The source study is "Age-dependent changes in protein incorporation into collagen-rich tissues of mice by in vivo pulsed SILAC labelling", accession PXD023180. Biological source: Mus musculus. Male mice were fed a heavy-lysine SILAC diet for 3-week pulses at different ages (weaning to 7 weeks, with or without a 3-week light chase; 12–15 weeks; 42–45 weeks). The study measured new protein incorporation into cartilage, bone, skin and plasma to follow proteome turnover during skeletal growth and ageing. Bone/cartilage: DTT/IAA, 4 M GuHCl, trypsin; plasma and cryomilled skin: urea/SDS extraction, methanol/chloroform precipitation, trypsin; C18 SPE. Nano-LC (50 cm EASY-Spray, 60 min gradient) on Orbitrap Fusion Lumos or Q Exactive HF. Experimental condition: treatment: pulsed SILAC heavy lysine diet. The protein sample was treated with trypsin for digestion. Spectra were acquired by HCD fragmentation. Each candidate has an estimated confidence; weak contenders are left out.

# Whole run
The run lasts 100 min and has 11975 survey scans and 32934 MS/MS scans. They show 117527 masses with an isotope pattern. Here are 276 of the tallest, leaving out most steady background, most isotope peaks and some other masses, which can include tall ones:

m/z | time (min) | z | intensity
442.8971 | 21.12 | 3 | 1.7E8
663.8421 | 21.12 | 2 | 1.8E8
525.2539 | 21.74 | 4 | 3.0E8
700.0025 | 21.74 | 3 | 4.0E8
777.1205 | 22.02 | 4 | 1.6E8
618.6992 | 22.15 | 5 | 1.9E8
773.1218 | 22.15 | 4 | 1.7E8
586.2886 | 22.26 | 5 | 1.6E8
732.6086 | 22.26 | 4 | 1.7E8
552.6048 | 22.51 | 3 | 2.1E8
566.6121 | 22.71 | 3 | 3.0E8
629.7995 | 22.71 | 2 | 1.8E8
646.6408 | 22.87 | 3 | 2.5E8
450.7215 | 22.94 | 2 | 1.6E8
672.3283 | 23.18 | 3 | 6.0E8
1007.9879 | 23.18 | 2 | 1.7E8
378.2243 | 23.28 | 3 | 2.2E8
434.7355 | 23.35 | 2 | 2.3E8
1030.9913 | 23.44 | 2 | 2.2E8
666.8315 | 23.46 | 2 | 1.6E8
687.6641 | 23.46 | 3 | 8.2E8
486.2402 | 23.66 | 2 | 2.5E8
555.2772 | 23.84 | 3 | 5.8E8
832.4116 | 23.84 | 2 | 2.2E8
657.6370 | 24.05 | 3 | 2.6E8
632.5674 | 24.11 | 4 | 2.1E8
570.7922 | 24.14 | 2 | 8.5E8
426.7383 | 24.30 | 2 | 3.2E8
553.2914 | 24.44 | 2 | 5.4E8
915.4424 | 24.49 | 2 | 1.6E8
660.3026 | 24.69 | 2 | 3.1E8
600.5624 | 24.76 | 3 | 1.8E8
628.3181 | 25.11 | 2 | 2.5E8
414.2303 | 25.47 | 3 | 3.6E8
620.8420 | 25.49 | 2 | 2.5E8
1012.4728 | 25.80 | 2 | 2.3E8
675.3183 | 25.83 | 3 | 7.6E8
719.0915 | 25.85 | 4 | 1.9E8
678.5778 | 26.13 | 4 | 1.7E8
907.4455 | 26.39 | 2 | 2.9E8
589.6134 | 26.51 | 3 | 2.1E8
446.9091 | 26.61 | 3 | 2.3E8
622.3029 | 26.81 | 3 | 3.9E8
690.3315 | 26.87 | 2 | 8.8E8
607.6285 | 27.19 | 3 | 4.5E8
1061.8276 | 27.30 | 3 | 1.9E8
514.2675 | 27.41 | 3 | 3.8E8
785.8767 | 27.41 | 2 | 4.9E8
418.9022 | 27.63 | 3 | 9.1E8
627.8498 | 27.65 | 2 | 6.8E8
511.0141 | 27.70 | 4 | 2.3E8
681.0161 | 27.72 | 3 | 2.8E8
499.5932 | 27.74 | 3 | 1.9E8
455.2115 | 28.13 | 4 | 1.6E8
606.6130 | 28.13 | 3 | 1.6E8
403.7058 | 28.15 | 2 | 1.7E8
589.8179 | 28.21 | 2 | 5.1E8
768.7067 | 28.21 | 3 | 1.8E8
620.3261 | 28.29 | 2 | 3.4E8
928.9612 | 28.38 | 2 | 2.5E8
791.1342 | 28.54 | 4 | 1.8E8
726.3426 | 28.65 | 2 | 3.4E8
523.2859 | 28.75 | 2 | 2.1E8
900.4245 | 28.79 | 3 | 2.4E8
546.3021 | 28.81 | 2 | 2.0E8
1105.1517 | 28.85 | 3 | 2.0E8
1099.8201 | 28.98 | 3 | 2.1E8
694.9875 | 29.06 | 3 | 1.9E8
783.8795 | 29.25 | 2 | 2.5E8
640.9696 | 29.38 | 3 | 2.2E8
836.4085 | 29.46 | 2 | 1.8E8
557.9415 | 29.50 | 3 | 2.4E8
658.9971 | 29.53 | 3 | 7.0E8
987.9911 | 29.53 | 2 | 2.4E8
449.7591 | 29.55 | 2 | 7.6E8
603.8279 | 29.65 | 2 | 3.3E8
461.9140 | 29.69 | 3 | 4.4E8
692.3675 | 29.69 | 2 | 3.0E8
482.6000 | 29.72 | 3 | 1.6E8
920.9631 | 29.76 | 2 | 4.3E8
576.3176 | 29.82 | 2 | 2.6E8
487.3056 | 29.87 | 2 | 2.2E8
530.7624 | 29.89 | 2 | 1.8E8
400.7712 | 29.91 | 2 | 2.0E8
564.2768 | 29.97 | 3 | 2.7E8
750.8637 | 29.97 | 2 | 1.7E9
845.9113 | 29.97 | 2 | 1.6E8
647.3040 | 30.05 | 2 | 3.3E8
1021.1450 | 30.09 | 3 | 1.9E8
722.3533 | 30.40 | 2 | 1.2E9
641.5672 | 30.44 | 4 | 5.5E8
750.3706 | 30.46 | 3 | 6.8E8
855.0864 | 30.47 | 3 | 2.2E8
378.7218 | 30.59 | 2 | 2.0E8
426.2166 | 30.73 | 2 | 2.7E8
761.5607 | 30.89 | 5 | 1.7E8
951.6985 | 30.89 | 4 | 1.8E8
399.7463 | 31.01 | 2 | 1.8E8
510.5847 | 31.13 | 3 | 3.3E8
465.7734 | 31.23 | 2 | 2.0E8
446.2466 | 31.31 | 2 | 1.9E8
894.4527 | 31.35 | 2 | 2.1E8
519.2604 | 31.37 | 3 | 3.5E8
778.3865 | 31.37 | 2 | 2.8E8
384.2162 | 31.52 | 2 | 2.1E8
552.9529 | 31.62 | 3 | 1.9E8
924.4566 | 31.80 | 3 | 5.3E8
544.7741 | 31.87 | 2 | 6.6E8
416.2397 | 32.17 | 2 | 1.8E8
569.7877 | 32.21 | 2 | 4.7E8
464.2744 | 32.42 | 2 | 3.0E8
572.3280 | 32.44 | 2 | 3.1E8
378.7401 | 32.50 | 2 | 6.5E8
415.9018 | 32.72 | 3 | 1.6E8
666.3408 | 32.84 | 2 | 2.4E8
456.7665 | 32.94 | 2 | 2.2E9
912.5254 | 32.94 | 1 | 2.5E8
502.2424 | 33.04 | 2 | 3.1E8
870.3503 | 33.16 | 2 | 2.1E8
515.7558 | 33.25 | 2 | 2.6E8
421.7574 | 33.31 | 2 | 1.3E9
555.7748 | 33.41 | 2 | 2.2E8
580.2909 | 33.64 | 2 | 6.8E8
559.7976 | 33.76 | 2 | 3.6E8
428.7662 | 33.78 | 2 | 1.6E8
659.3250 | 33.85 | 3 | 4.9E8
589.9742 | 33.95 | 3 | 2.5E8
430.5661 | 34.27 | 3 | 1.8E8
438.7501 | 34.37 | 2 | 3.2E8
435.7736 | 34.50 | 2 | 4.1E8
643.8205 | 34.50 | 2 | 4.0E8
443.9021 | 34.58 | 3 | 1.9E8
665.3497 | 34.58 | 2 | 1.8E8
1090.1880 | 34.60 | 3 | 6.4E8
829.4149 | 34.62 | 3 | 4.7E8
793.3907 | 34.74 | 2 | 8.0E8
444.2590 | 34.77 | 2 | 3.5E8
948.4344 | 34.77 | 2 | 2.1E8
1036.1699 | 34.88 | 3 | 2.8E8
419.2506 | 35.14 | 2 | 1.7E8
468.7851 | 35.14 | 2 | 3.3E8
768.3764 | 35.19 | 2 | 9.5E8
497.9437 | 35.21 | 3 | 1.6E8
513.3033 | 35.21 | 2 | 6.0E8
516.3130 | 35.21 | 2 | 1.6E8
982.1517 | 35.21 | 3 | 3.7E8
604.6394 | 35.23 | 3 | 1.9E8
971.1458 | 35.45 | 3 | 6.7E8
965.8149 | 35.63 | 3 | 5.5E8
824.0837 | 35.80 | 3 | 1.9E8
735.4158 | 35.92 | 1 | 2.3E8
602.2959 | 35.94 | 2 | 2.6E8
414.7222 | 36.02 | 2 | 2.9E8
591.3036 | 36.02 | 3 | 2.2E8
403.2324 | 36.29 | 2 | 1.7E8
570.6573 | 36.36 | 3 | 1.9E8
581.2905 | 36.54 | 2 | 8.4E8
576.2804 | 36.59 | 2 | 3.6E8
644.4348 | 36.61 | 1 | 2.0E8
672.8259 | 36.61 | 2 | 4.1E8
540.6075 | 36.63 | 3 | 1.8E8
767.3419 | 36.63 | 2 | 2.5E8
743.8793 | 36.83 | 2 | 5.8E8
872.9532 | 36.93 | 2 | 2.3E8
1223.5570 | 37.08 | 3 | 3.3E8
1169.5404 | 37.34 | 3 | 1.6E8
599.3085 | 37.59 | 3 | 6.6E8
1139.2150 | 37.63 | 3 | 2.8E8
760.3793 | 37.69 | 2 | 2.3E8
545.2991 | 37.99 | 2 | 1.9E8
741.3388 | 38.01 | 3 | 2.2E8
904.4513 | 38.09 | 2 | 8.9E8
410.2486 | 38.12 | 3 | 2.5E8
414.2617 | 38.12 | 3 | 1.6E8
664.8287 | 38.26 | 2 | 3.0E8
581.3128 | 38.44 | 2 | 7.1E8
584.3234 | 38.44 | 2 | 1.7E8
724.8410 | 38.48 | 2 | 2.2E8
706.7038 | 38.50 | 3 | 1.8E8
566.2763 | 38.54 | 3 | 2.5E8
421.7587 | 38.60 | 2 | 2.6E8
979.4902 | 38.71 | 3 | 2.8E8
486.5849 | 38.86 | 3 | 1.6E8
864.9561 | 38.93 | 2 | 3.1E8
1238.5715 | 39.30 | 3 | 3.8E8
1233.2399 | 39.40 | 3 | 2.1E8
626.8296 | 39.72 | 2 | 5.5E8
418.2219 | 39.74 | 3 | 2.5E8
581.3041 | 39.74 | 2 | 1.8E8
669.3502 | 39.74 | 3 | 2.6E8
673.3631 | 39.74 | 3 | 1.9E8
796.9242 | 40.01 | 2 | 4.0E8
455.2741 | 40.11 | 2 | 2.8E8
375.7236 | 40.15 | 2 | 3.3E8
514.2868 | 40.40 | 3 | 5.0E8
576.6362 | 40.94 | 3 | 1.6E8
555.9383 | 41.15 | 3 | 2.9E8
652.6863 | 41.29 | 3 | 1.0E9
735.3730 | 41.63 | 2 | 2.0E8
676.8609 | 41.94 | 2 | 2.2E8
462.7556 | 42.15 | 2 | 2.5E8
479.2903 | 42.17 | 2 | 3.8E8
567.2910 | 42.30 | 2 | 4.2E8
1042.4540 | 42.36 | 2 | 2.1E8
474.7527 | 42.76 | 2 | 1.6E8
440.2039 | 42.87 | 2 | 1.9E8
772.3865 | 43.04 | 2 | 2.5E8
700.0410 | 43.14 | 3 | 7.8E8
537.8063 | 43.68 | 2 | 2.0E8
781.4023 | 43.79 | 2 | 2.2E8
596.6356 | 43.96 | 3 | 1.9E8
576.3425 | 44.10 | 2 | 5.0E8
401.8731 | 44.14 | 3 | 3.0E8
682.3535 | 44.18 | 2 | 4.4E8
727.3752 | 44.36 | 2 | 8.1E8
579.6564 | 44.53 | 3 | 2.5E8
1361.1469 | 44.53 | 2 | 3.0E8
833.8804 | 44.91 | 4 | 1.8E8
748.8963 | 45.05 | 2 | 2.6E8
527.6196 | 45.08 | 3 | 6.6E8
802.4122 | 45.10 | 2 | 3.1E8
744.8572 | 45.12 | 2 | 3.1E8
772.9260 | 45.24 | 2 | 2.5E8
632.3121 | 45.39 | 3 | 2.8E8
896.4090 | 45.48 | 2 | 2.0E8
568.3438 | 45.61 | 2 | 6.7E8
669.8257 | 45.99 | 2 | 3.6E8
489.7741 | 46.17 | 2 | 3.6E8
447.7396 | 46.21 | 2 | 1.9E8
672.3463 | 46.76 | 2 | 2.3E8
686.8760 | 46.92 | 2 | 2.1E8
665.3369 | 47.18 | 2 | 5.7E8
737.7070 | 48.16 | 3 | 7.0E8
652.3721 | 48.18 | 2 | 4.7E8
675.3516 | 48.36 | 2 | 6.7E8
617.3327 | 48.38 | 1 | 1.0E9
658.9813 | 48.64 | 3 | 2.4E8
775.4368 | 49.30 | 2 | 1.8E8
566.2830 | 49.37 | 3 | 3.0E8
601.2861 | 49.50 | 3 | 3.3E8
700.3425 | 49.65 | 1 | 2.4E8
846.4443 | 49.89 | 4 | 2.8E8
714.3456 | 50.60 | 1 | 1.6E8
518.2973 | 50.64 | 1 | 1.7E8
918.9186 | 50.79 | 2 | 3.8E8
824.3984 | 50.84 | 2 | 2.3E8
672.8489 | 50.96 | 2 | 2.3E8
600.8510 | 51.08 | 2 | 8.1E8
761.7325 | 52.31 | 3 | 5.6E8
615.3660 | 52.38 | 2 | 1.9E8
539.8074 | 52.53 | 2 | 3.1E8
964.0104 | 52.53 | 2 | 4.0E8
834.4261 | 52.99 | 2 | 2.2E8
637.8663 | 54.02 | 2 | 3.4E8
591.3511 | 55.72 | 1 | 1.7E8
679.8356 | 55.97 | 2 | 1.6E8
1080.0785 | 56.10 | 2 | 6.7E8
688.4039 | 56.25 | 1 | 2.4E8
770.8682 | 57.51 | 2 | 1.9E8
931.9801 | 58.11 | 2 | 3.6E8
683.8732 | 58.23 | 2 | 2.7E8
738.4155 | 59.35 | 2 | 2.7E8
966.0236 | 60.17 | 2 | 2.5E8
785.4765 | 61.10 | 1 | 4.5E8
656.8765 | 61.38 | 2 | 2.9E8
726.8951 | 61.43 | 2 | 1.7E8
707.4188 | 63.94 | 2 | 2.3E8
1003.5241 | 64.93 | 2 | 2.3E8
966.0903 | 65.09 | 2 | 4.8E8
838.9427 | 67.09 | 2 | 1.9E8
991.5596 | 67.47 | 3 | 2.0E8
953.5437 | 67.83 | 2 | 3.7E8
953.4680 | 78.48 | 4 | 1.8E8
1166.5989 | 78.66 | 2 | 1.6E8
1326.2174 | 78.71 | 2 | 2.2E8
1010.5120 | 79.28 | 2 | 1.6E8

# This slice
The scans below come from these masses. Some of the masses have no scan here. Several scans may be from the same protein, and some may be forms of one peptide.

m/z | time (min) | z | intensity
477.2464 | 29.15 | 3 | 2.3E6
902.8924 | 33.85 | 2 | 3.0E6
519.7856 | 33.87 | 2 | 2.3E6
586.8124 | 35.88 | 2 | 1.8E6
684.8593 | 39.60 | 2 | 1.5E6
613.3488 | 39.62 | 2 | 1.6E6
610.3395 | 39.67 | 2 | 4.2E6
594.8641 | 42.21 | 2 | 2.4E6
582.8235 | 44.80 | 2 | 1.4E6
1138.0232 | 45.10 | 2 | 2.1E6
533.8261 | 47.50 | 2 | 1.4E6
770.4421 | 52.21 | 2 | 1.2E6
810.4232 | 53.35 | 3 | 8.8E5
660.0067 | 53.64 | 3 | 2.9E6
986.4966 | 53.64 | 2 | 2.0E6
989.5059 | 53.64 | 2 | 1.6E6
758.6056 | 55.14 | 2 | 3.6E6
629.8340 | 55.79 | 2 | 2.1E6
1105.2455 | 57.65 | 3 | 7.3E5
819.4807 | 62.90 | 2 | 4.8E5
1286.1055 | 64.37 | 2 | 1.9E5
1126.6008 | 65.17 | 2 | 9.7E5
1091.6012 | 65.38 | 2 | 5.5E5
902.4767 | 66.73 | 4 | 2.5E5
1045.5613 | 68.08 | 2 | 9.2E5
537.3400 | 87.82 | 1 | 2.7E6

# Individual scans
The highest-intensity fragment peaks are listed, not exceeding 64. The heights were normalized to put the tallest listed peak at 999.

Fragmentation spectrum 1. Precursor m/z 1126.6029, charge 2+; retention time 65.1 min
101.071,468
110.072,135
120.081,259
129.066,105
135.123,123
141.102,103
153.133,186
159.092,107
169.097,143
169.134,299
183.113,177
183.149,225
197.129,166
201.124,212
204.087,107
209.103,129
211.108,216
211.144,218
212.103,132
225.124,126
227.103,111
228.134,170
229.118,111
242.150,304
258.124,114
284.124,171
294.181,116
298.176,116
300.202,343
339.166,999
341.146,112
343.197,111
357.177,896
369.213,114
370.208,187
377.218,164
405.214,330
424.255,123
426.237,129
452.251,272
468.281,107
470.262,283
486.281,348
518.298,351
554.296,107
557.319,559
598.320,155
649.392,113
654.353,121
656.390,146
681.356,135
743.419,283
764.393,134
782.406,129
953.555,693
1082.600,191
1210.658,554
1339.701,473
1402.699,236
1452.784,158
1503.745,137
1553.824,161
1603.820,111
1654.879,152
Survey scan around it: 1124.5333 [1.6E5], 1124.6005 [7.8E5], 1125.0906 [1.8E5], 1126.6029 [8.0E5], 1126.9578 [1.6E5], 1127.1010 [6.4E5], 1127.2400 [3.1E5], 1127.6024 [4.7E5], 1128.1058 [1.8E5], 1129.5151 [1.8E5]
Best candidate: EVQLQTTIEGAEPISVAWFK[Label:13C(6)] - very high, 99%
Matched peaks: y1 (153.133); y2 (300.202); y3 (486.281); y4 (557.319); y5 (656.390); y6 (743.419); y8 (953.555); y9 (1082.600); y11 (1210.658); y12 (1339.701); y13 (1452.784); y14 (1553.824); y15 (1654.879); b2 (229.118); b3 (357.177); b4 (470.262); b5 (598.320); y1-H2O (135.123); b2-H2O (211.108); b3-H2O (339.166); b4-H2O (452.251); b6-H2O (681.356); b7-H2O (782.406); a2 (201.124); int(GA) (129.066); int(PI-CO) (183.149); int(PI) (211.144); int(EP) (227.103); int(VQ) (228.134); int(QL) (242.150); int(AW) (258.124); int(PIS) (298.176); int(LQT) (343.197); int(QLQ) (370.208); int(PISVA) (468.281); immonium Q (101.071); immonium F (120.081); immonium W (159.092)

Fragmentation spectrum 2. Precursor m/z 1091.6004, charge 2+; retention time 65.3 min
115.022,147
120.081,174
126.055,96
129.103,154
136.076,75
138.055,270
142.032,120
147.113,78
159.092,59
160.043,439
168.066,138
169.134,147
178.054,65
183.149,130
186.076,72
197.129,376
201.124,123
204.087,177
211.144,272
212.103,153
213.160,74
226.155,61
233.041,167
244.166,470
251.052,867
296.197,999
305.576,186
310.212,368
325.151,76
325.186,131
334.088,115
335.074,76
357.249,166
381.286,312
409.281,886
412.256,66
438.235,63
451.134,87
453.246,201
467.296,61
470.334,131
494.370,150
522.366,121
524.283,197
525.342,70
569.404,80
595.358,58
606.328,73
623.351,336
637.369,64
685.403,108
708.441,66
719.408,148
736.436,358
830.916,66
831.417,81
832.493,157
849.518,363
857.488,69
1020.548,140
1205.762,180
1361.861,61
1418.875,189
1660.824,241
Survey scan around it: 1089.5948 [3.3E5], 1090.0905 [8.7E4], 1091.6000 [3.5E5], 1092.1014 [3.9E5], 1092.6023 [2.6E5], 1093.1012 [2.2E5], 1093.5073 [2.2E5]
Best candidate: IPVVLPEDEGIYTAFASNIK[Label:13C(6)] - moderate, 75% or something else - very low, 25%
Matched peaks: y4 (467.296); y6 (685.403); y8 (857.488); y9 (1020.548); y15 (1660.824); y15 2+ (830.916); b2 (211.144); b3 (310.212); b4 (409.281); b5 (522.366); a2 (183.149); a4 (381.286); a5 (494.370); int(PVV) (296.197); immonium F (120.081); immonium Y (136.076); y15 2+ iso1 (831.417)

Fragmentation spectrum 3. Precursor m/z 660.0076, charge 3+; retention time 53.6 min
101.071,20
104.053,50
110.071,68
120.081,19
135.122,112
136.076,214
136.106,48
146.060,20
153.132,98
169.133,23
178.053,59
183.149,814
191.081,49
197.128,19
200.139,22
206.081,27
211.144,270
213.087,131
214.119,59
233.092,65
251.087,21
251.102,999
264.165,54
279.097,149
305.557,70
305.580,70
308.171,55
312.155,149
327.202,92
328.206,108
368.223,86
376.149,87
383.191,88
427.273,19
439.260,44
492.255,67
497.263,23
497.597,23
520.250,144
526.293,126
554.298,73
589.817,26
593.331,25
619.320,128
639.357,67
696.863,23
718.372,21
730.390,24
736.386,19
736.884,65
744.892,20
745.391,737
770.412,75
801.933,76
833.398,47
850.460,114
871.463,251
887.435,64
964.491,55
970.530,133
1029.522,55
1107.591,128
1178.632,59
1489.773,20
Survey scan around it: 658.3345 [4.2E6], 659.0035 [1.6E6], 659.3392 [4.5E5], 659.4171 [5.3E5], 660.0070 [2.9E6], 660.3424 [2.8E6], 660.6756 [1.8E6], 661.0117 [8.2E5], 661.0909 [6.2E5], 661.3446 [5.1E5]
Best candidate: DYPLPDVAHVTMLSASQK[Label:13C(6)] - very high, 99%
Matched peaks: y1 (153.132); y3 (368.223); y4 (439.260); y5 (526.293); y7 (770.412); y8 (871.463); y9 (970.530); y10 (1107.591); y10 2+ (554.298); y11 (1178.632); y11 2+ (589.817); y12 2+ (639.357); y13 2+ (696.863); y14 (1489.773); y14 2+ (745.391); y15 2+ (801.933); y16 2+ (850.460); b2 (279.097); b3 (376.149); y1-H2O (135.122); y1-NH3 (136.106); y2-NH3 (264.165); y14-H2O 2+ (736.386); y14-NH3 2+ (736.884); a2 (251.102); int(PL-CO) (183.149); int(PL) (211.144); int(PD) (213.087); int(VAH) (308.171); int(PDV) (312.155); int(PDVA) (383.191); int(PDVAH) (520.250); int(PLPDVA) (593.331); int(PDVAHV) (619.320); immonium Q (101.071); immonium M (104.053); immonium H (110.071); immonium Y (136.076)

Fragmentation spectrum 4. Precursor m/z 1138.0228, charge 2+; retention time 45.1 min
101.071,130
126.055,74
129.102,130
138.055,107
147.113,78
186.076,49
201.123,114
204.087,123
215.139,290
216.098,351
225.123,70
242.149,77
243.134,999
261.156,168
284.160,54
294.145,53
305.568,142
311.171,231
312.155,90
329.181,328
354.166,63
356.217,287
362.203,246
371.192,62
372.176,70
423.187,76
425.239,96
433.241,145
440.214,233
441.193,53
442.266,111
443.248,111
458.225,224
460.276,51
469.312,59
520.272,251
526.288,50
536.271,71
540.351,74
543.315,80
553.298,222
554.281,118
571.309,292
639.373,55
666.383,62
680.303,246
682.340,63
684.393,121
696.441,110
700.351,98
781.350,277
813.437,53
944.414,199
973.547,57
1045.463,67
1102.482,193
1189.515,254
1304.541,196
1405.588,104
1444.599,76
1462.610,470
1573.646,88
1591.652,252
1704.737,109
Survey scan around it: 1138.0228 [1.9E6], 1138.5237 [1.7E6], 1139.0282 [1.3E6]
Best candidate: LEISQLEGTDSGTYTC[Carbamidomethyl]SATNK - very high, 99%
Matched peaks: y1 (147.113); y2 (261.156); y3 (362.203); y4 (433.241); y5 (520.272); y6 (680.303); y7 (781.350); y8 (944.414); y9 (1045.463); y10 (1102.482); y11 (1189.515); y12 (1304.541); y13 (1405.588); y14 (1462.610); y15 (1591.652); y16 (1704.737); b2 (243.134); b3 (356.217); b4 (443.248); b5 (571.309); b6 (684.393); b7 (813.437); y1-H2O (129.102); y14-H2O (1444.599); y15-H2O (1573.646); b2-H2O (225.123); b4-H2O (425.239); b5-H2O (553.298); b5-NH3 (554.281); b6-H2O (666.383); a2 (215.139); a5 (543.315); int(IS) (201.123); int(SQ) (216.098); int(QL) (242.149); int(ISQ-H2O) (311.171); int(ISQ) (329.181); int(QLE) (371.192); int(GTYT) (423.187); int(ISQL) (442.266); int(EISQ) (458.225); immonium Q (101.071)

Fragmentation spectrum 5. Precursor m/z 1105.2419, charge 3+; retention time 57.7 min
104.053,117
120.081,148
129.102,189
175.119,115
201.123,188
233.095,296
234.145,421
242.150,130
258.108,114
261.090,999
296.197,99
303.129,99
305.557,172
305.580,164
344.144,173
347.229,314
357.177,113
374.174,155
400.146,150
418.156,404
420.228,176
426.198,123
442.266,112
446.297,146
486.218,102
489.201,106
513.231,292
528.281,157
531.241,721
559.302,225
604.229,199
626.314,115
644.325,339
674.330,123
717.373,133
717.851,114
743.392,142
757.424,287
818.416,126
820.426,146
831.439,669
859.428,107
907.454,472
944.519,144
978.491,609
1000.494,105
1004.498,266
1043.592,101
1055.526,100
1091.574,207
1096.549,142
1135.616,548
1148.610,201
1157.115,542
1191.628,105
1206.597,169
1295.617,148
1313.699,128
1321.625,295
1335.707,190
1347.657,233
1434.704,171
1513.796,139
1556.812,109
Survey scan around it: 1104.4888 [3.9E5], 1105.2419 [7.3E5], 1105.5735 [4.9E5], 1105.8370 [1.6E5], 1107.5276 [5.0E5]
Best candidate: DSSGALIVQEPPSFVTKPGSRDVLPGSAVC[Carbamidomethyl]LK isolated at M+2 - high, 85% or DSSGALIVQ[Deamidated]EPPSFVTKPGSRDVLPGSAVC[Carbamidomethyl]LK isolated at M+1 - very low, 5%
The extra dalton could be deamidation or an isotope peak.
Matched peaks (top candidate): y3 (420.228); y8 (831.439); y9 (944.519); y10 (1043.592); b5 (418.156); b6 (531.241); b7 (644.325); b8 (743.392); b10 (1000.494); y1-H2O (129.102); b5-H2O (400.146); b6-H2O (513.231); b7-H2O (626.314); int(GAL) (242.150); int(SSGA) (303.129); int(VQE) (357.177); int(PPSFV) (528.281); immonium F (120.081)

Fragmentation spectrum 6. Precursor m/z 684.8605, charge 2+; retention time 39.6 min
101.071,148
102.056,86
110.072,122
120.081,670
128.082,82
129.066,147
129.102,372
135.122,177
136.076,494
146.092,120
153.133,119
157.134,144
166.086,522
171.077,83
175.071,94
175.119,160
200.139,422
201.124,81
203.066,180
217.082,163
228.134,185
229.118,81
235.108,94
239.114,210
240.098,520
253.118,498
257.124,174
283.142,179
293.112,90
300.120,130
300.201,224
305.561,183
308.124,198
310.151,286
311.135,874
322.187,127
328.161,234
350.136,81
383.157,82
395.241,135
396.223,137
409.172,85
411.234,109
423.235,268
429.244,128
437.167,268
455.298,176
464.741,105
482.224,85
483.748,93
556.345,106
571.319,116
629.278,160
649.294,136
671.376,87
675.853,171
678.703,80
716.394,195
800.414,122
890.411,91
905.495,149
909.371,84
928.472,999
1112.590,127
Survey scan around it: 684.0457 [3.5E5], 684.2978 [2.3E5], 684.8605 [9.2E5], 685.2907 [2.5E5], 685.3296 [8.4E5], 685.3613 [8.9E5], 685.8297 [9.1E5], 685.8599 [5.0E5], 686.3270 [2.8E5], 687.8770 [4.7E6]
Best candidate: QQAIPDSTVEFK[Label:13C(6)] - very high, 99%
Matched peaks: y1 (153.133); y2 (300.201); y3 (429.244); y6 (716.394); y8 (928.472); y8 2+ (464.741); y10 (1112.590); b2 (257.124); b3 (328.161); y1-H2O (135.122); y3-H2O (411.234); b2-H2O (239.114); b2-NH3 (240.098); b3-H2O (310.151); b3-NH3 (311.135); b4-H2O (423.235); a1 (101.071); p-H2O 2+ (675.853); int(DS-CO) (175.071); int(TV) (201.124); int(DS) (203.066); int(VE) (229.118); int(PDS) (300.120); int(PDSTVE) (629.278); immonium E (102.056); immonium F (120.081)

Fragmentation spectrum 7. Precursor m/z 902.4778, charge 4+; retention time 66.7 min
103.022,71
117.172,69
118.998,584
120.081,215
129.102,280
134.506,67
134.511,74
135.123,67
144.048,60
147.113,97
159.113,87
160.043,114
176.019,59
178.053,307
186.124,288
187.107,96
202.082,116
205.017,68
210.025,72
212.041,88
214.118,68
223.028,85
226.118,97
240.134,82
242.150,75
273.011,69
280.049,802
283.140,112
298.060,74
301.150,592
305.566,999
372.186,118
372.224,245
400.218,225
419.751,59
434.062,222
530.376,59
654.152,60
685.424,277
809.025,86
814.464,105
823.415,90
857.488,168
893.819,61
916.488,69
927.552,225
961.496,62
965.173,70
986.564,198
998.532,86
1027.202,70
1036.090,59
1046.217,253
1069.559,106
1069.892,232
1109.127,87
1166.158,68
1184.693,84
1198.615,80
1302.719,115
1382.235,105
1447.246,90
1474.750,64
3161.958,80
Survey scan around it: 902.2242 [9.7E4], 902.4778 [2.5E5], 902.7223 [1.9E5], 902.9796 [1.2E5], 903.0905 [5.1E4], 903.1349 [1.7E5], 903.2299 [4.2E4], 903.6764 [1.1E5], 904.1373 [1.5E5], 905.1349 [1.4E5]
Best candidate: VSNVAGSVEC[Carbamidomethyl]SADLFVKEPATFIEKLEPSQLLK isolated at M+1 - high, 90%
Matched peaks: y1 (147.113); y6 (685.424); y7 (814.464); y8 (927.552); y10 (1184.693); y15 2+ (857.488); y19 2+ (1109.127); y24 2+ (1382.235); y29 3+ (1069.559); b2 (187.107); b3 (301.150); b4 (400.218); y1-H2O (129.102); b3-H2O (283.140); a2 (159.113); a4 (372.224); int(SNVA) (372.186); immonium F (120.081); y29 3+ iso1 (1069.892)

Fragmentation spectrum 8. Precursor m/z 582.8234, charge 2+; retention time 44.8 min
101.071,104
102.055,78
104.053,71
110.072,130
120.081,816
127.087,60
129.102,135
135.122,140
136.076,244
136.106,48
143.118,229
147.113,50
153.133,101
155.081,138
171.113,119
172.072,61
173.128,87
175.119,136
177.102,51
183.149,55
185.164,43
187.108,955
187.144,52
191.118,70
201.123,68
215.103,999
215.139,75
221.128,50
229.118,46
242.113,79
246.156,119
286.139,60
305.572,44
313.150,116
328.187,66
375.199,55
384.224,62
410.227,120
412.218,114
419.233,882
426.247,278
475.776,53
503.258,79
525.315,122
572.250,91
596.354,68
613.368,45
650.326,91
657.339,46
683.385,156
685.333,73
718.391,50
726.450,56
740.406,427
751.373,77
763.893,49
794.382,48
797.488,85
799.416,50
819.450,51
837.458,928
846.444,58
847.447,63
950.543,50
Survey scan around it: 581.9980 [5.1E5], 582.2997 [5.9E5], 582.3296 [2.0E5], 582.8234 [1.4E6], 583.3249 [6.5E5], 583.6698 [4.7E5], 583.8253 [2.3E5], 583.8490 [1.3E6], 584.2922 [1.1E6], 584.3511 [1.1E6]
Best candidate: DVLPGSAVC[Carbamidomethyl]LK[Label:13C(6)] - very high, 99%
Matched peaks: y1 (153.133); y3 (426.247); y4 (525.315); y5 (596.354); y6 (683.385); y7 (740.406); y8 (837.458); y8 2+ (419.233); y9 (950.543); y9 2+ (475.776); b2 (215.103); b3 (328.187); y1-H2O (135.122); y1-NH3 (136.106); y8-H2O (819.450); y8-H2O 2+ (410.227); a2 (187.108); int(PG-CO) (127.087); int(AV-CO) (143.118); int(PG) (155.081); int(AV) (171.113); int(PGS) (242.113); int(PGSA) (313.150); int(PGSAV) (412.218); int(PGSAVC[Carbamidomethyl]) (572.250)

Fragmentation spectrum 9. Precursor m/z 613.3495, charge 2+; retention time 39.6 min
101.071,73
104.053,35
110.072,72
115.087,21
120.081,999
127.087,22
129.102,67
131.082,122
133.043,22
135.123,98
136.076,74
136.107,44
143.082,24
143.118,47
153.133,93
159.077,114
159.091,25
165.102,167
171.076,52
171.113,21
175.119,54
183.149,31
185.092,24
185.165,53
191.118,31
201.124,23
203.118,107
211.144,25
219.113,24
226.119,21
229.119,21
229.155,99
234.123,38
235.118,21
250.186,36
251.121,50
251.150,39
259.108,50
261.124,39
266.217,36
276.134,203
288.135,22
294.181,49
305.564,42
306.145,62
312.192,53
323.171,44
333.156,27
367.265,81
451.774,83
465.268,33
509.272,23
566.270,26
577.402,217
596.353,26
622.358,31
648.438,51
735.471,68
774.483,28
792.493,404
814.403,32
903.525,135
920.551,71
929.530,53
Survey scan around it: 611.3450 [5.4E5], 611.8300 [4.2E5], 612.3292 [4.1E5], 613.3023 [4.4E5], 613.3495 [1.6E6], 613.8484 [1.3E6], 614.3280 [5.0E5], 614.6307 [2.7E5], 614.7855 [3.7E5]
Best candidate: SAFQGSAPLTIK[Label:13C(6)] - very high, 99%
Matched peaks: y1 (153.133); y2 (266.217); y3 (367.265); y5 (577.402); y6 (648.438); y7 (735.471); y8 (792.493); y9 (920.551); b2 (159.077); b3 (306.145); y1-H2O (135.123); y1-NH3 (136.107); y8-H2O (774.483); y9-NH3 (903.525); y9-H2O 2+ (451.774); b3-H2O (288.135); a2 (131.082); int(PL-CO) (183.149); int(AF-CO) (191.118); int(PL) (211.144); int(AF) (219.113); int(FQ) (276.134); int(PLT-H2O) (294.181); int(PLT) (312.192); int(FQG) (333.156); immonium Q (101.071); immonium F (120.081)

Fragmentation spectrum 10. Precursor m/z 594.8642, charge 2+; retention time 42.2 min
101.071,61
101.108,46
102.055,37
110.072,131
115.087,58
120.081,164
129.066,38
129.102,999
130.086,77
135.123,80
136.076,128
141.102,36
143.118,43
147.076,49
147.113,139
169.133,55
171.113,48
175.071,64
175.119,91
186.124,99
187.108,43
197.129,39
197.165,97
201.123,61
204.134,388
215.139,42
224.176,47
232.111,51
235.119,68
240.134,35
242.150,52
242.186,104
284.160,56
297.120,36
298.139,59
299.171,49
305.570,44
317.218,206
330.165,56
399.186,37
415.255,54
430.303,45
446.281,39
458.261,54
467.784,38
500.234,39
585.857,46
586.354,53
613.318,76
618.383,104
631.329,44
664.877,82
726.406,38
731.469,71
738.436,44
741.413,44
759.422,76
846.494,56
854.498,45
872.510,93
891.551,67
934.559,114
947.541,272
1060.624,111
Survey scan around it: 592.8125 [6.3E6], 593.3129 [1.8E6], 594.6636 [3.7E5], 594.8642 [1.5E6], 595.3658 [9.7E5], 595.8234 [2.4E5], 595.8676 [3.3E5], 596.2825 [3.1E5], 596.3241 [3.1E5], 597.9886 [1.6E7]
Best candidate: KLTDISTIIGK - very high, 99%
Matched peaks: y1 (147.113); y2 (204.134); y3 (317.218); y4 (430.303); y6 (618.383); y7 (731.469); y8 (846.494); y9 (947.541); y10 (1060.624); b2 (242.186); b4 (458.261); b7 (759.422); b8 (872.510); y1-H2O (129.102); y1-NH3 (130.086); y2-H2O (186.124); y2-NH3 (187.108); b2-H2O (224.176); b7-H2O (741.413); b8-H2O (854.498); a1 (101.108); p-H2O 2+ (585.857); p-NH3 2+ (586.354); int(LTD) (330.165); int(ISTI) (415.255)

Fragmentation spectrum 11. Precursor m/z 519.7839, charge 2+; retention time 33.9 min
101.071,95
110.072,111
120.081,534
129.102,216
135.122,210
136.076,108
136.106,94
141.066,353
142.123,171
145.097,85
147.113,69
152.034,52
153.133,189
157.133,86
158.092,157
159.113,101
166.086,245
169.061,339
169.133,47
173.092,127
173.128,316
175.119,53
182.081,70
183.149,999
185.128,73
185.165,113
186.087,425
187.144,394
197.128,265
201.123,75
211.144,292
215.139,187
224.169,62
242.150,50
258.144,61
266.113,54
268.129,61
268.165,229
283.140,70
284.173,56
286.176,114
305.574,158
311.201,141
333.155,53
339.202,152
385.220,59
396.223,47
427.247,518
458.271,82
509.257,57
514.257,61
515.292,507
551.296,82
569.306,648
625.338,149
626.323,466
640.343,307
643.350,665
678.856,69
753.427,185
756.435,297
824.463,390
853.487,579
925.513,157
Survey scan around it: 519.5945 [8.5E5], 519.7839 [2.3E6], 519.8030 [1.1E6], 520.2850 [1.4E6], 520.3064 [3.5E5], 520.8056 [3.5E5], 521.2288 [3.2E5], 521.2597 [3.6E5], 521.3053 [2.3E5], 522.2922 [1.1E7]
Best candidate: ANPIQGFSAK[Label:13C(6)] - high, 90%
Matched peaks: y1 (153.133); y2 (224.169); y3 (311.201); y4 (458.271); y5 (515.292); y6 (643.350); y7 (756.435); y8 (853.487); y8 2+ (427.247); b2 (186.087); b3 (283.140); b4 (396.223); y1-H2O (135.122); y1-NH3 (136.106); y6-H2O (625.338); y6-NH3 (626.323); b2-NH3 (169.061); b3-NH3 (266.113); a2 (158.092); int(PI-CO) (183.149); int(PI) (211.144); int(IQ) (242.150); int(QGF) (333.155); int(PIQ) (339.202); immonium Q (101.071); immonium F (120.081)

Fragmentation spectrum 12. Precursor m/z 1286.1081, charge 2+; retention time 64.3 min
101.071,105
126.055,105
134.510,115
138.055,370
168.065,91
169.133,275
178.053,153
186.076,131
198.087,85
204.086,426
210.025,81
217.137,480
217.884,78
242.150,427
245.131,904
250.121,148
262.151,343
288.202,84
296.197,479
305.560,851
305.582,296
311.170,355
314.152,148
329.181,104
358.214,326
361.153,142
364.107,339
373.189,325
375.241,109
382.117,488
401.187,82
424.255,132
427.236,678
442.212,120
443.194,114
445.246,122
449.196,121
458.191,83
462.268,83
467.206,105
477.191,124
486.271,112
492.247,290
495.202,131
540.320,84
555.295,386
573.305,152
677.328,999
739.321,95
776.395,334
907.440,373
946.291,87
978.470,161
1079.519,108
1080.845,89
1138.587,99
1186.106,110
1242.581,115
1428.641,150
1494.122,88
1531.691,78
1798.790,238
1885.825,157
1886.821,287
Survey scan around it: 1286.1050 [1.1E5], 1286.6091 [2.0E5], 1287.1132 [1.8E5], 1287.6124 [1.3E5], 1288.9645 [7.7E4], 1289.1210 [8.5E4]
Best candidate: LMLQSISPSDAGEYTAMVGQLECK - very high, 99%
Matched peaks: y2 (250.121); y4 (492.247); y6 (677.328); y7 (776.395); y8 (907.440); y9 (978.470); y10 (1079.519); y11 (1242.581); y13 (1428.641); y17 (1798.790); y18 (1885.825); b2 (245.131); b3 (358.214); b4 (486.271); b5 (573.305); y3-H2O (361.153); b5-H2O (555.295); a2 (217.137); int(LQS-H2O) (311.170); int(LQS) (329.181); int(MLQ) (373.189); immonium Q (101.071); y18 iso1 (1886.821)

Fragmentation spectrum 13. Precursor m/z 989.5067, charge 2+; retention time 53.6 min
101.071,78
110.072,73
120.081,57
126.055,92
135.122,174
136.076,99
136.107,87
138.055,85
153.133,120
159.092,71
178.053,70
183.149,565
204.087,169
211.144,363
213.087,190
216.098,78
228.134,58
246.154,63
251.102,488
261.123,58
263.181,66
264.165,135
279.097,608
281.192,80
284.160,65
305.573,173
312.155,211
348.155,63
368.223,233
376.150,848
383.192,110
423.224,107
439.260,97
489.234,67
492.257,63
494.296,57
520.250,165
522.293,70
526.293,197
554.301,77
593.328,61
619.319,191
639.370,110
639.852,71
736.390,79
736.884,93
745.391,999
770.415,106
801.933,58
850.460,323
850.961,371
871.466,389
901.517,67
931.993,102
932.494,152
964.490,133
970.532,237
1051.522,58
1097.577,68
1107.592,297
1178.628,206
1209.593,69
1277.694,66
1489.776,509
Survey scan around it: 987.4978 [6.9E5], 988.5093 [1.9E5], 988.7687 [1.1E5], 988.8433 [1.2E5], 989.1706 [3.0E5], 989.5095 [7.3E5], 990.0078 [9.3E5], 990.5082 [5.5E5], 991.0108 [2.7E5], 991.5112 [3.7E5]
The same neutral mass as scan 3, in a different charge state and at about the same time. The peaks in common include that scan's y9, y10, y10 2+, y11, y14, y14 2+, y15 2+ and y16 2+.
Best candidate: DYPLPDVAHVTMLSASQK[Label:13C(6)] - very high, 99%
Matched peaks: y1 (153.133); y2 (281.192); y3 (368.223); y4 (439.260); y5 (526.293); y6 (639.370); y7 (770.415); y8 (871.466); y9 (970.532); y10 (1107.592); y10 2+ (554.301); y11 (1178.628); y12 (1277.694); y14 (1489.776); y14 2+ (745.391); y15 2+ (801.933); y16 2+ (850.460); y17 2+ (931.993); b2 (279.097); b3 (376.150); b4 (489.234); y1-H2O (135.122); y1-NH3 (136.107); y2-H2O (263.181); y2-NH3 (264.165); y14-H2O 2+ (736.390); y14-NH3 2+ (736.884); a2 (251.102); a3 (348.155); int(PL-CO) (183.149); int(PL) (211.144); int(PD) (213.087); int(SQ) (216.098); int(YP) (261.123); int(PDV) (312.155); int(PDVA) (383.192); int(PLPD) (423.224); int(PDVAH) (520.250); int(PLPDV) (522.293); int(PLPDVA) (593.328); int(PDVAHV) (619.319); immonium Q (101.071); immonium H (110.072); immonium Y (136.076); y16 2+ iso1 (850.961); y17 2+ iso1 (932.494)

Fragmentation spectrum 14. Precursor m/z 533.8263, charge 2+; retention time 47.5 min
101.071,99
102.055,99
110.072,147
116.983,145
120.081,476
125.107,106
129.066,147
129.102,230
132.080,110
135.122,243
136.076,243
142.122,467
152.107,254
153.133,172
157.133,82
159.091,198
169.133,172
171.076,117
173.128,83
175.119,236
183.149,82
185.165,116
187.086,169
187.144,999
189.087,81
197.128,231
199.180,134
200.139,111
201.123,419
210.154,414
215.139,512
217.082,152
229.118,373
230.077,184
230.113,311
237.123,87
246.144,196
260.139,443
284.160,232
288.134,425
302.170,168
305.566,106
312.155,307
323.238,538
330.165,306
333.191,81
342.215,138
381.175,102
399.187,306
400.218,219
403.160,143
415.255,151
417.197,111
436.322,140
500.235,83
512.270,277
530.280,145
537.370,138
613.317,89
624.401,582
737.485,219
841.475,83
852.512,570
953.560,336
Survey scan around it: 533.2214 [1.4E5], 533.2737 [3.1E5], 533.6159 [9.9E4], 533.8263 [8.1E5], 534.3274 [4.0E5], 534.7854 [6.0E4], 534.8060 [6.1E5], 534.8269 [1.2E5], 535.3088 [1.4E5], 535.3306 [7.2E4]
Best candidate: LTDISTIIGK[Label:13C(6)] - very high, 99%
Matched peaks: y1 (153.133); y2 (210.154); y3 (323.238); y4 (436.322); y5 (537.370); y6 (624.401); y7 (737.485); y8 (852.512); y9 (953.560); b2 (215.139); b3 (330.165); b5 (530.280); y1-H2O (135.122); b2-H2O (197.128); b3-H2O (312.155); b5-H2O (512.270); b6-H2O (613.317); a2 (187.144); a3 (302.170); int(ST-H2O) (171.076); int(IS-CO) (173.128); int(ST) (189.087); int(IS) (201.123); int(TD) (217.082); int(DI) (229.118); int(ISTI) (415.255); int(TDIS) (417.197)

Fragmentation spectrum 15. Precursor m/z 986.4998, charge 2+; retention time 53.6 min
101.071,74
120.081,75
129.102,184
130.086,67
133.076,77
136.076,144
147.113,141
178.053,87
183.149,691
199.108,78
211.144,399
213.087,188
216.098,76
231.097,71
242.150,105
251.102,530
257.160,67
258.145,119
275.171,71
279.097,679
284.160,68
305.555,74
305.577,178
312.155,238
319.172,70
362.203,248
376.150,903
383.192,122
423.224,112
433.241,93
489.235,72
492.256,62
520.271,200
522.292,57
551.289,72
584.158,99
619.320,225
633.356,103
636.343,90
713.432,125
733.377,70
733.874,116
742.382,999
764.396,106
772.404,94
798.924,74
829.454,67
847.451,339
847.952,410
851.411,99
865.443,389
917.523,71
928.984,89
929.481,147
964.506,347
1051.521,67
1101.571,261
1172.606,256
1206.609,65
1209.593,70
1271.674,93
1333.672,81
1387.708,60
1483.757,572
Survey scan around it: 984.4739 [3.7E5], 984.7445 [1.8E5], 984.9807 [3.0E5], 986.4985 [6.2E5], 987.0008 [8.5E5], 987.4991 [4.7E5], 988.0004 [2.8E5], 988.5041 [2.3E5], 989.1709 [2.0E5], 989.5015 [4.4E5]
Against scan 13, the neutral mass is about 6.01 Da lighter. The peaks in common include scan 13's b2, b3 and b4. Moved by the same mass: that scan's y2 to 275.171, y3 to 362.203, y4 to 433.241, y5 to 520.271, y6 to 633.356.
Best candidate: DYPLPDVAHVTMLSASQK - very high, 99%
Matched peaks: y1 (147.113); y2 (275.171); y3 (362.203); y4 (433.241); y5 (520.271); y6 (633.356); y7 (764.396); y8 (865.443); y9 (964.506); y10 (1101.571); y10 2+ (551.289); y11 (1172.606); y12 (1271.674); y12 2+ (636.343); y14 (1483.757); y14 2+ (742.382); y15 2+ (798.924); y16 2+ (847.451); y17 2+ (928.984); b2 (279.097); b3 (376.150); b4 (489.235); y1-H2O (129.102); y1-NH3 (130.086); y2-H2O (257.160); y2-NH3 (258.145); y14-H2O 2+ (733.377); y14-NH3 2+ (733.874); a2 (251.102); int(PL-CO) (183.149); int(PL) (211.144); int(PD) (213.087); int(SQ) (216.098); int(PDV) (312.155); int(PDVA) (383.192); int(PLPD) (423.224); int(PLPDV) (522.292); int(PDVAHV) (619.320); immonium Q (101.071); immonium Y (136.076); y16 2+ iso1 (847.952); y17 2+ iso1 (929.481)

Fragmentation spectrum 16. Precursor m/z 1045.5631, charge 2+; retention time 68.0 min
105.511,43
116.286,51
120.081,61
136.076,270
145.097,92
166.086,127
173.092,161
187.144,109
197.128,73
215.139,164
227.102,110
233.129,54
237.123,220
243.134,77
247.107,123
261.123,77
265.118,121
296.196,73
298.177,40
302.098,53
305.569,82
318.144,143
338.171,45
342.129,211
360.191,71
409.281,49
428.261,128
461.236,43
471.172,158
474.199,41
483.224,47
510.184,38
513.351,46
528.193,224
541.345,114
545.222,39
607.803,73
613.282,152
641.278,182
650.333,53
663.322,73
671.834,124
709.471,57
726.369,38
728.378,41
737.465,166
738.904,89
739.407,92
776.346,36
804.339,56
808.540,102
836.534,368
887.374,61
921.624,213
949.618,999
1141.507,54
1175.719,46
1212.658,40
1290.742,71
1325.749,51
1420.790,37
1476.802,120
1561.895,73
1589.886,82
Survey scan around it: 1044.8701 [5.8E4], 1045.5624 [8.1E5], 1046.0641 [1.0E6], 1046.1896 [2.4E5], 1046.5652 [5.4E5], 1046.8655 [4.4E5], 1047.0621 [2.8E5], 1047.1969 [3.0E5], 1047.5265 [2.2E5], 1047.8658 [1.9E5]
Best candidate: ASLRIPVVLPEDEGIYTAF - very high, 99%
Matched peaks: y1 (166.086); y2 (237.123); y3 (338.171); y10 (1141.507); b4 (428.261); b5 (541.345); b7 (737.465); b8 (836.534); b9 (949.618); b11 (1175.719); b12 (1290.742); b14 (1476.802); b14 2+ (738.904); b15 (1589.886); y4-H2O (483.224); a5 (513.351); a7 (709.471); a8 (808.540); a9 (921.624); a15 (1561.895); int(TA-CO) (145.097); int(TA) (173.092); int(PV) (197.128); int(PE) (227.102); int(YT-H2O) (247.107); int(YT) (265.118); int(PVV) (296.196); int(DEG) (302.098); int(PED) (342.129); int(IPVV) (409.281); int(PEDE) (471.172); int(PEDEG) (528.193); int(PEDEGI) (641.278); immonium F (120.081); immonium Y (136.076); b14 2+ iso1 (739.407)

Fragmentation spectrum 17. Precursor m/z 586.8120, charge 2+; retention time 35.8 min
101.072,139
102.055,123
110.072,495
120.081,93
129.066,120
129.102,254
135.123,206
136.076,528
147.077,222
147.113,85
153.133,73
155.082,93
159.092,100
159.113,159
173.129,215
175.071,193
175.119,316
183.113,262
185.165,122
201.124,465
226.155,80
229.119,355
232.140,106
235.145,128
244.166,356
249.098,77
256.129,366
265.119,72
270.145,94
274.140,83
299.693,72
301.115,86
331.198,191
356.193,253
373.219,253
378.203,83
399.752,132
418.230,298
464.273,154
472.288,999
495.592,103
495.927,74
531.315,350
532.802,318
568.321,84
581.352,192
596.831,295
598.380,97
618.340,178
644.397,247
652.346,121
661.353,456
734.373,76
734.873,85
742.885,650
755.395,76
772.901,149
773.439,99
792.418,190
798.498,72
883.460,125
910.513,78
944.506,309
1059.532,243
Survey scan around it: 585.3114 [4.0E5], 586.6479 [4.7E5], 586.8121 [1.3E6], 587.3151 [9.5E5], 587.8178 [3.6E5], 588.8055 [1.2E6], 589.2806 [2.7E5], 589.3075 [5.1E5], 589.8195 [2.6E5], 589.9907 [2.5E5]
Best candidate: LDGNEIISSPK - very high, 99%
Matched peaks: y1 (147.113); y2 (244.166); y3 (331.198); y4 (418.230); y5 (531.315); y6 (644.397); y7 (773.439); y9 (944.506); y10 (1059.532); b2 (229.119); b7 (755.395); y1-H2O (129.102); y2-H2O (226.155); a2 (201.124); int(GNE) (301.115); immonium E (102.055)

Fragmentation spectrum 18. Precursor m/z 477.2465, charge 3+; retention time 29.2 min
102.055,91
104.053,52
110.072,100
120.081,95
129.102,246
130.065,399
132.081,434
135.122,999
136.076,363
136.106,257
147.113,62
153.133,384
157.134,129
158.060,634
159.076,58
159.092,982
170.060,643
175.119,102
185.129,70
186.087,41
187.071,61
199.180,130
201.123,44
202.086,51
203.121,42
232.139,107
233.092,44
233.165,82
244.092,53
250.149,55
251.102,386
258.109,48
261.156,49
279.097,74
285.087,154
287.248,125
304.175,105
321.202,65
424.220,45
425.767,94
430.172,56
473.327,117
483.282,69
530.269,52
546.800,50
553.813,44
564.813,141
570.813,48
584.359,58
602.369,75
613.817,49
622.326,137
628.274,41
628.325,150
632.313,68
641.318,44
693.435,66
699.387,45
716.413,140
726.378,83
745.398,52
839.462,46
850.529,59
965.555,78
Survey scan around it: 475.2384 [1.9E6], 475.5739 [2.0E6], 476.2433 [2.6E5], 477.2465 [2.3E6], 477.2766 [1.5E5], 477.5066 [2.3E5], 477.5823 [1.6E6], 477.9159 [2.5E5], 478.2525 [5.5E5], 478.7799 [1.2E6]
Best candidate: WDYDK[Label:13C(6)]NEWK[Label:13C(6)]K[Label:13C(6)] - very high, 99%
Matched peaks: y1 (153.133); y2 (287.248); y3 (473.327); y4 (602.369); y5 (716.413); y6 (850.529); y6 2+ (425.767); y7 (965.555); y7 2+ (483.282); y8 2+ (564.813); y9 2+ (622.326); y1-H2O (135.122); y1-NH3 (136.106); y4-H2O (584.359); y5-NH3 (699.387); y9-NH3 2+ (613.817); int(NEW) (430.172); immonium E (102.055); immonium Y (136.076); immonium W (159.092)

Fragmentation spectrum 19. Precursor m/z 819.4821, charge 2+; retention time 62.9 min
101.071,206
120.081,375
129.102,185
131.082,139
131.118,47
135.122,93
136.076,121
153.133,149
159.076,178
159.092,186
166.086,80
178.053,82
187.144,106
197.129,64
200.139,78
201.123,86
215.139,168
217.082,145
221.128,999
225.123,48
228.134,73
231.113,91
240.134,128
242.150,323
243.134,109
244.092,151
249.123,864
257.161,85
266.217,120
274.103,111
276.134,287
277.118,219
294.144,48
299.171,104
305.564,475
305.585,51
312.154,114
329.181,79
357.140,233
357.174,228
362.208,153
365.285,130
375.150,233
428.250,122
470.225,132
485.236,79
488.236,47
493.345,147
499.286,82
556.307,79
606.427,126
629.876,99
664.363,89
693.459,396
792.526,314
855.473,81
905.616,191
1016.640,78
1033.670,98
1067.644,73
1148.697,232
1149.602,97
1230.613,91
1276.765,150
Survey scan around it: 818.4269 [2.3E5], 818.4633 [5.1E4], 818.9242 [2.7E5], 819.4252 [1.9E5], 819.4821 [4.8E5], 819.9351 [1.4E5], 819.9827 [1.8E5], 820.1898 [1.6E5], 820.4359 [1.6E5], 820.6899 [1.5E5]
Best candidate: TFLQDQLVSLQVLK[Label:13C(6)] - very high, 99%
Matched peaks: y1 (153.133); y2 (266.217); y3 (365.285); y4 (493.345); y5 (606.427); y6 (693.459); y7 (792.526); y8 (905.616); y9 (1033.670); y10 (1148.697); y11 (1276.765); b2 (249.123); b3 (362.208); y1-H2O (135.122); y9-NH3 (1016.640); y11-H2O 2+ (629.876); b2-H2O (231.113); a2 (221.128); int(QV-CO) (200.139); int(SL) (201.123); int(QV) (228.134); int(LQ) (242.150); int(QD) (244.092); int(SLQ) (329.181); int(LQD) (357.174); int(QLVS) (428.250); int(LQDQ) (485.236); immonium Q (101.071); immonium F (120.081)

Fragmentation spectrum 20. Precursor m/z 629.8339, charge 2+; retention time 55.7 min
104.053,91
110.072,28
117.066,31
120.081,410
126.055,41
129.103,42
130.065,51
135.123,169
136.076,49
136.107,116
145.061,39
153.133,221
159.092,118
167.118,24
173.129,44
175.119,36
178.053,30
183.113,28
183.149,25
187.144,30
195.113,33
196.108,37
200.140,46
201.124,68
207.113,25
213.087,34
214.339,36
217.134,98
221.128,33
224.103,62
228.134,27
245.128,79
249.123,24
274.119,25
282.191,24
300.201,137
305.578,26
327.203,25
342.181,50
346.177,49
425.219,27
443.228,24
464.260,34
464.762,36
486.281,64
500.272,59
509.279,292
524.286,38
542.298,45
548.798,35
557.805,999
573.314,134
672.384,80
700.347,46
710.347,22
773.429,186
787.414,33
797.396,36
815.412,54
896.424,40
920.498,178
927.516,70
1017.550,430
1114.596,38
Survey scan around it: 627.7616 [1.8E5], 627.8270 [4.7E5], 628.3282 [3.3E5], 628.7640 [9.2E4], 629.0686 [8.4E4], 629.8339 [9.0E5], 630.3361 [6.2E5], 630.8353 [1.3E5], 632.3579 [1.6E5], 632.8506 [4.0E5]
Best candidate: GSPPFTVSWFK[Label:13C(6)] - very high, 99%
Matched peaks: y1 (153.133); y2 (300.201); y3 (486.281); y4 (573.314); y5 (672.384); y6 (773.429); y7 (920.498); y8 (1017.550); y8 2+ (509.279); y9 (1114.596); y9 2+ (557.805); b2 (145.061); y1-H2O (135.123); y1-NH3 (136.107); y2-H2O (282.191); y8-H2O 2+ (500.272); y9-H2O 2+ (548.798); b3-H2O (224.103); a2 (117.066); int(PP-CO) (167.118); int(TV-CO) (173.129); int(TV-H2O) (183.113); int(PP) (195.113); int(TV) (201.124); int(PF-CO) (217.134); int(FT-CO) (221.128); int(PF) (245.128); int(FT) (249.123); int(SW) (274.119); int(PPF) (342.181); int(PFT) (346.177); int(PPFT) (443.228); int(PPFTV) (542.298); immonium F (120.081); immonium W (159.092)

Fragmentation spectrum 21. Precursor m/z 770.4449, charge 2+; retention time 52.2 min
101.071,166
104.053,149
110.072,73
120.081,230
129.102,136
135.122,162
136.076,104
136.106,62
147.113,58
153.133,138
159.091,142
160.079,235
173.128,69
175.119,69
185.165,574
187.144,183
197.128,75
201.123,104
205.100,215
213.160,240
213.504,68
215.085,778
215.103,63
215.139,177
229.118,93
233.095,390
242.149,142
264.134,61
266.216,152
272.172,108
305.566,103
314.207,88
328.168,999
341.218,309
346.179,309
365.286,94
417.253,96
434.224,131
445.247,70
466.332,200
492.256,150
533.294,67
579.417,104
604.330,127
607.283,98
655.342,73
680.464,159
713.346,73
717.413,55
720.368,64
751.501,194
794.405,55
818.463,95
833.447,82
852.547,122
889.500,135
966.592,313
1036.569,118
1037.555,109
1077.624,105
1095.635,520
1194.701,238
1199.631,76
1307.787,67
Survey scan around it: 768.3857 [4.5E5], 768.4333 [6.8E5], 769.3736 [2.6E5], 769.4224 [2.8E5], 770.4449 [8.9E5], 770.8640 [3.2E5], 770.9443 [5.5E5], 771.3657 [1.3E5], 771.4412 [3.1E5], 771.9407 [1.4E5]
Best candidate: MTLVENTATLTVLK[Label:13C(6)] - very high, 99%
Matched peaks: y1 (153.133); y2 (266.216); y3 (365.286); y4 (466.332); y5 (579.417); y6 (680.464); y7 (751.501); y8 (852.547); y9 (966.592); y10 (1095.635); y11 (1194.701); y12 (1307.787); b2 (233.095); b3 (346.179); b4 (445.247); y1-H2O (135.122); y1-NH3 (136.106); y10-H2O (1077.624); b2-H2O (215.085); b3-H2O (328.168); a2 (205.100); a4 (417.253); int(TV-CO) (173.128); int(LV-CO) (185.165); int(TL-CO) (187.144); int(TL-H2O) (197.128); int(TV) (201.123); int(LV) (213.160); int(TL) (215.139); int(VE) (229.118); int(TLV) (314.207); immonium M (104.053)

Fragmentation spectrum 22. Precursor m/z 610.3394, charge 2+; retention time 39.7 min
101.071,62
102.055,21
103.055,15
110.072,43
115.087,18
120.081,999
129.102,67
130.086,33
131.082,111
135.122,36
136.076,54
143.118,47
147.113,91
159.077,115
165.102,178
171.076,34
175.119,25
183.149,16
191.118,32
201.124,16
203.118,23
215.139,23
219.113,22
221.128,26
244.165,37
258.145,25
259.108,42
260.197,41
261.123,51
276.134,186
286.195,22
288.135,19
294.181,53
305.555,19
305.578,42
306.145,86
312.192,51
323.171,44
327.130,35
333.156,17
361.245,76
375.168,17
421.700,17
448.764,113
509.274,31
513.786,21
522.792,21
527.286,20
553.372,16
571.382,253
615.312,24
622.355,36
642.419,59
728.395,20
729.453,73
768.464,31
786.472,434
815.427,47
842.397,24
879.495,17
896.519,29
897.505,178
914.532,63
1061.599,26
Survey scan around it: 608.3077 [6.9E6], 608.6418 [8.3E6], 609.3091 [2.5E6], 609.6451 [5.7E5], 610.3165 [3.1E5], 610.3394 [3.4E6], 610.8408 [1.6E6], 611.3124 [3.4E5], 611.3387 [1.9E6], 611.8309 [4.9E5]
Against scan 9, the neutral mass is about 6.02 Da lighter. Recurring here: that scan's b2 and b3. Shifted by that mass: that scan's y1 to 147.113, y2 to 260.197, y3 to 361.245, y5 to 571.382, y6 to 642.419.
Best candidate: SAFQGSAPLTIK - very high, 99%
Matched peaks: y1 (147.113); y2 (260.197); y3 (361.245); y5 (571.382); y6 (642.419); y7 (729.453); y8 (786.472); y9 (914.532); y10 (1061.599); b2 (159.077); b3 (306.145); y1-H2O (129.102); y1-NH3 (130.086); y5-H2O (553.372); y8-H2O (768.464); y9-H2O (896.519); y9-NH3 (897.505); y9-H2O 2+ (448.764); y10-NH3 2+ (522.792); b3-H2O (288.135); b9-NH3 (842.397); a2 (131.082); int(AF-CO) (191.118); int(LT) (215.139); int(AF) (219.113); int(FQ) (276.134); int(PLT-H2O) (294.181); int(PLT) (312.192); int(FQG) (333.156); immonium Q (101.071); immonium F (120.081)

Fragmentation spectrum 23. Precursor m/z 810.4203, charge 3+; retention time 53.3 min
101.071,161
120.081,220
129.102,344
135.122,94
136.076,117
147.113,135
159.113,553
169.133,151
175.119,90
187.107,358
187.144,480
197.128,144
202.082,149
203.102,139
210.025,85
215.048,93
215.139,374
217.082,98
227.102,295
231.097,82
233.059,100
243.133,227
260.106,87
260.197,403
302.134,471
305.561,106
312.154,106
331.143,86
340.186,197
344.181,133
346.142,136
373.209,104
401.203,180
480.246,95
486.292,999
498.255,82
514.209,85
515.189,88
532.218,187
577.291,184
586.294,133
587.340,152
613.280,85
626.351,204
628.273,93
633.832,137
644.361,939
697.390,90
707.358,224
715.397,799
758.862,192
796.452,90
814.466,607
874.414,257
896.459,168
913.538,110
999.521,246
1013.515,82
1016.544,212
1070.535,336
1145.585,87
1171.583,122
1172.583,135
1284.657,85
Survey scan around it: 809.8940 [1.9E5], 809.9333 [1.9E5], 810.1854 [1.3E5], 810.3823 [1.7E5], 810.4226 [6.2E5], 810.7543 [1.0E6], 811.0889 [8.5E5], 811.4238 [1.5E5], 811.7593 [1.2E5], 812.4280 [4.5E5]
Best candidate: SVDVTEKDPVTLECVVAGTPELK - very high, 99%
Matched peaks: y1 (147.113); y2 (260.197); y4 (486.292); y5 (587.340); y6 (644.361); y7 (715.397); y8 (814.466); y9 (913.538); y10 (1016.544); y11 (1145.585); b2 (187.107); b3 (302.134); b4 (401.203); b8 (874.414); b10 (1070.535); b11 (1171.583); b11 2+ (586.294); b12 (1284.657); b13 2+ (707.358); b14 2+ (758.862); y1-H2O (129.102); y6-H2O (626.351); y7-H2O (697.390); y8-H2O (796.452); y10-NH3 (999.521); b6-H2O (613.280); b11-H2O 2+ (577.291); b12-H2O 2+ (633.832); a2 (159.113); a4 (373.209); int(PV-CO) (169.133); int(TL-CO) (187.144); int(PV) (197.128); int(TE-CO) (203.102); int(EC-H2O) (215.048); int(TL) (215.139); int(PE) (227.102); int(TE) (231.097); int(EC) (233.059); int(LE) (243.133); int(DPV) (312.154); int(PEL) (340.186); int(TLE) (344.181); int(LEC) (346.142); b11 iso1 (1172.583)

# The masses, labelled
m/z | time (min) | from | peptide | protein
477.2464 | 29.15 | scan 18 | WDYDK[Label:13C(6)]NEWK[Label:13C(6)]K[Label:13C(6)] | Cox4i1
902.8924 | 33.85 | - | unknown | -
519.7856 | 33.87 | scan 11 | ANPIQGFSAK[Label:13C(6)] | Cox4i1
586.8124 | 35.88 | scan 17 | LDGNEIISSPK | Ttn
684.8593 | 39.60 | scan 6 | QQAIPDSTVEFK[Label:13C(6)] | Ttn
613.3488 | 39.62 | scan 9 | SAFQGSAPLTIK[Label:13C(6)] | Ttn
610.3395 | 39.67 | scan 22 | SAFQGSAPLTIK | Ttn
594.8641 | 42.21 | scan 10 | KLTDISTIIGK | Ttn
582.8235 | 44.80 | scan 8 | DVLPGSAVC[Carbamidomethyl]LK[Label:13C(6)] | Ttn
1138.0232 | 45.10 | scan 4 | LEISQLEGTDSGTYTC[Carbamidomethyl]SATNK | Ttn
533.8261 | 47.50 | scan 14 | LTDISTIIGK[Label:13C(6)] | Ttn
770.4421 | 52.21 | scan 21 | MTLVENTATLTVLK[Label:13C(6)] | Ttn
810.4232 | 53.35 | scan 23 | SVDVTEKDPVTLECVVAGTPELK | Ttn
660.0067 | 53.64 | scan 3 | DYPLPDVAHVTMLSASQK[Label:13C(6)] | Cox4i1
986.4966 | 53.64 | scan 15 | DYPLPDVAHVTMLSASQK | Cox4i1
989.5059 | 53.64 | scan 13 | DYPLPDVAHVTMLSASQK[Label:13C(6)] | Cox4i1
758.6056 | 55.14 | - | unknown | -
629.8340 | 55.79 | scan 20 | GSPPFTVSWFK[Label:13C(6)] | Ttn
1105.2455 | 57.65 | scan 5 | DSSGALIVQEPPSFVTKPGSRDVLPGSAVC[Carbamidomethyl]LK isolated at M+2 | Ttn
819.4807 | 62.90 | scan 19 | TFLQDQLVSLQVLK[Label:13C(6)] | Ttn
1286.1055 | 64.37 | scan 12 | LMLQSISPSDAGEYTAMVGQLECK | Ttn
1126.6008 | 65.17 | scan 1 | EVQLQTTIEGAEPISVAWFK[Label:13C(6)] | Ttn
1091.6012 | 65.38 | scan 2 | IPVVLPEDEGIYTAFASNIK[Label:13C(6)] (uncertain) | Ttn, if the peptide is right
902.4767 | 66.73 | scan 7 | VSNVAGSVEC[Carbamidomethyl]SADLFVKEPATFIEKLEPSQLLK isolated at M+1 | Ttn
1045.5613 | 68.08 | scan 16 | ASLRIPVVLPEDEGIYTAF | Ttn
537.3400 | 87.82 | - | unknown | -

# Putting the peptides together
- Scans 1, 4, 5, 6, 7, 8, 9, 10, 12, 14, 16, 17, 19, 20, 21, 22 and 23: 16 peptides of Titin (Ttn, A2ASS6). These scans cover residues 1349-1367, 2857-2880, 5083-5126, 5168-5200, 5329-5342, 5620-5640, 6037-6059, 6227-6238, 7664-7674, 8148-8161, 8385-8415 and 8688-8698 of its 35213 residues. Scan 2 may belong here too.
- Scans 3, 11, 13, 15 and 18: 3 peptides of Cytochrome c oxidase subunit 4 isoform 1, mitochondrial (Cox4i1, P19783). These scans cover residues 43-60 and 150-169 of its 169 residues.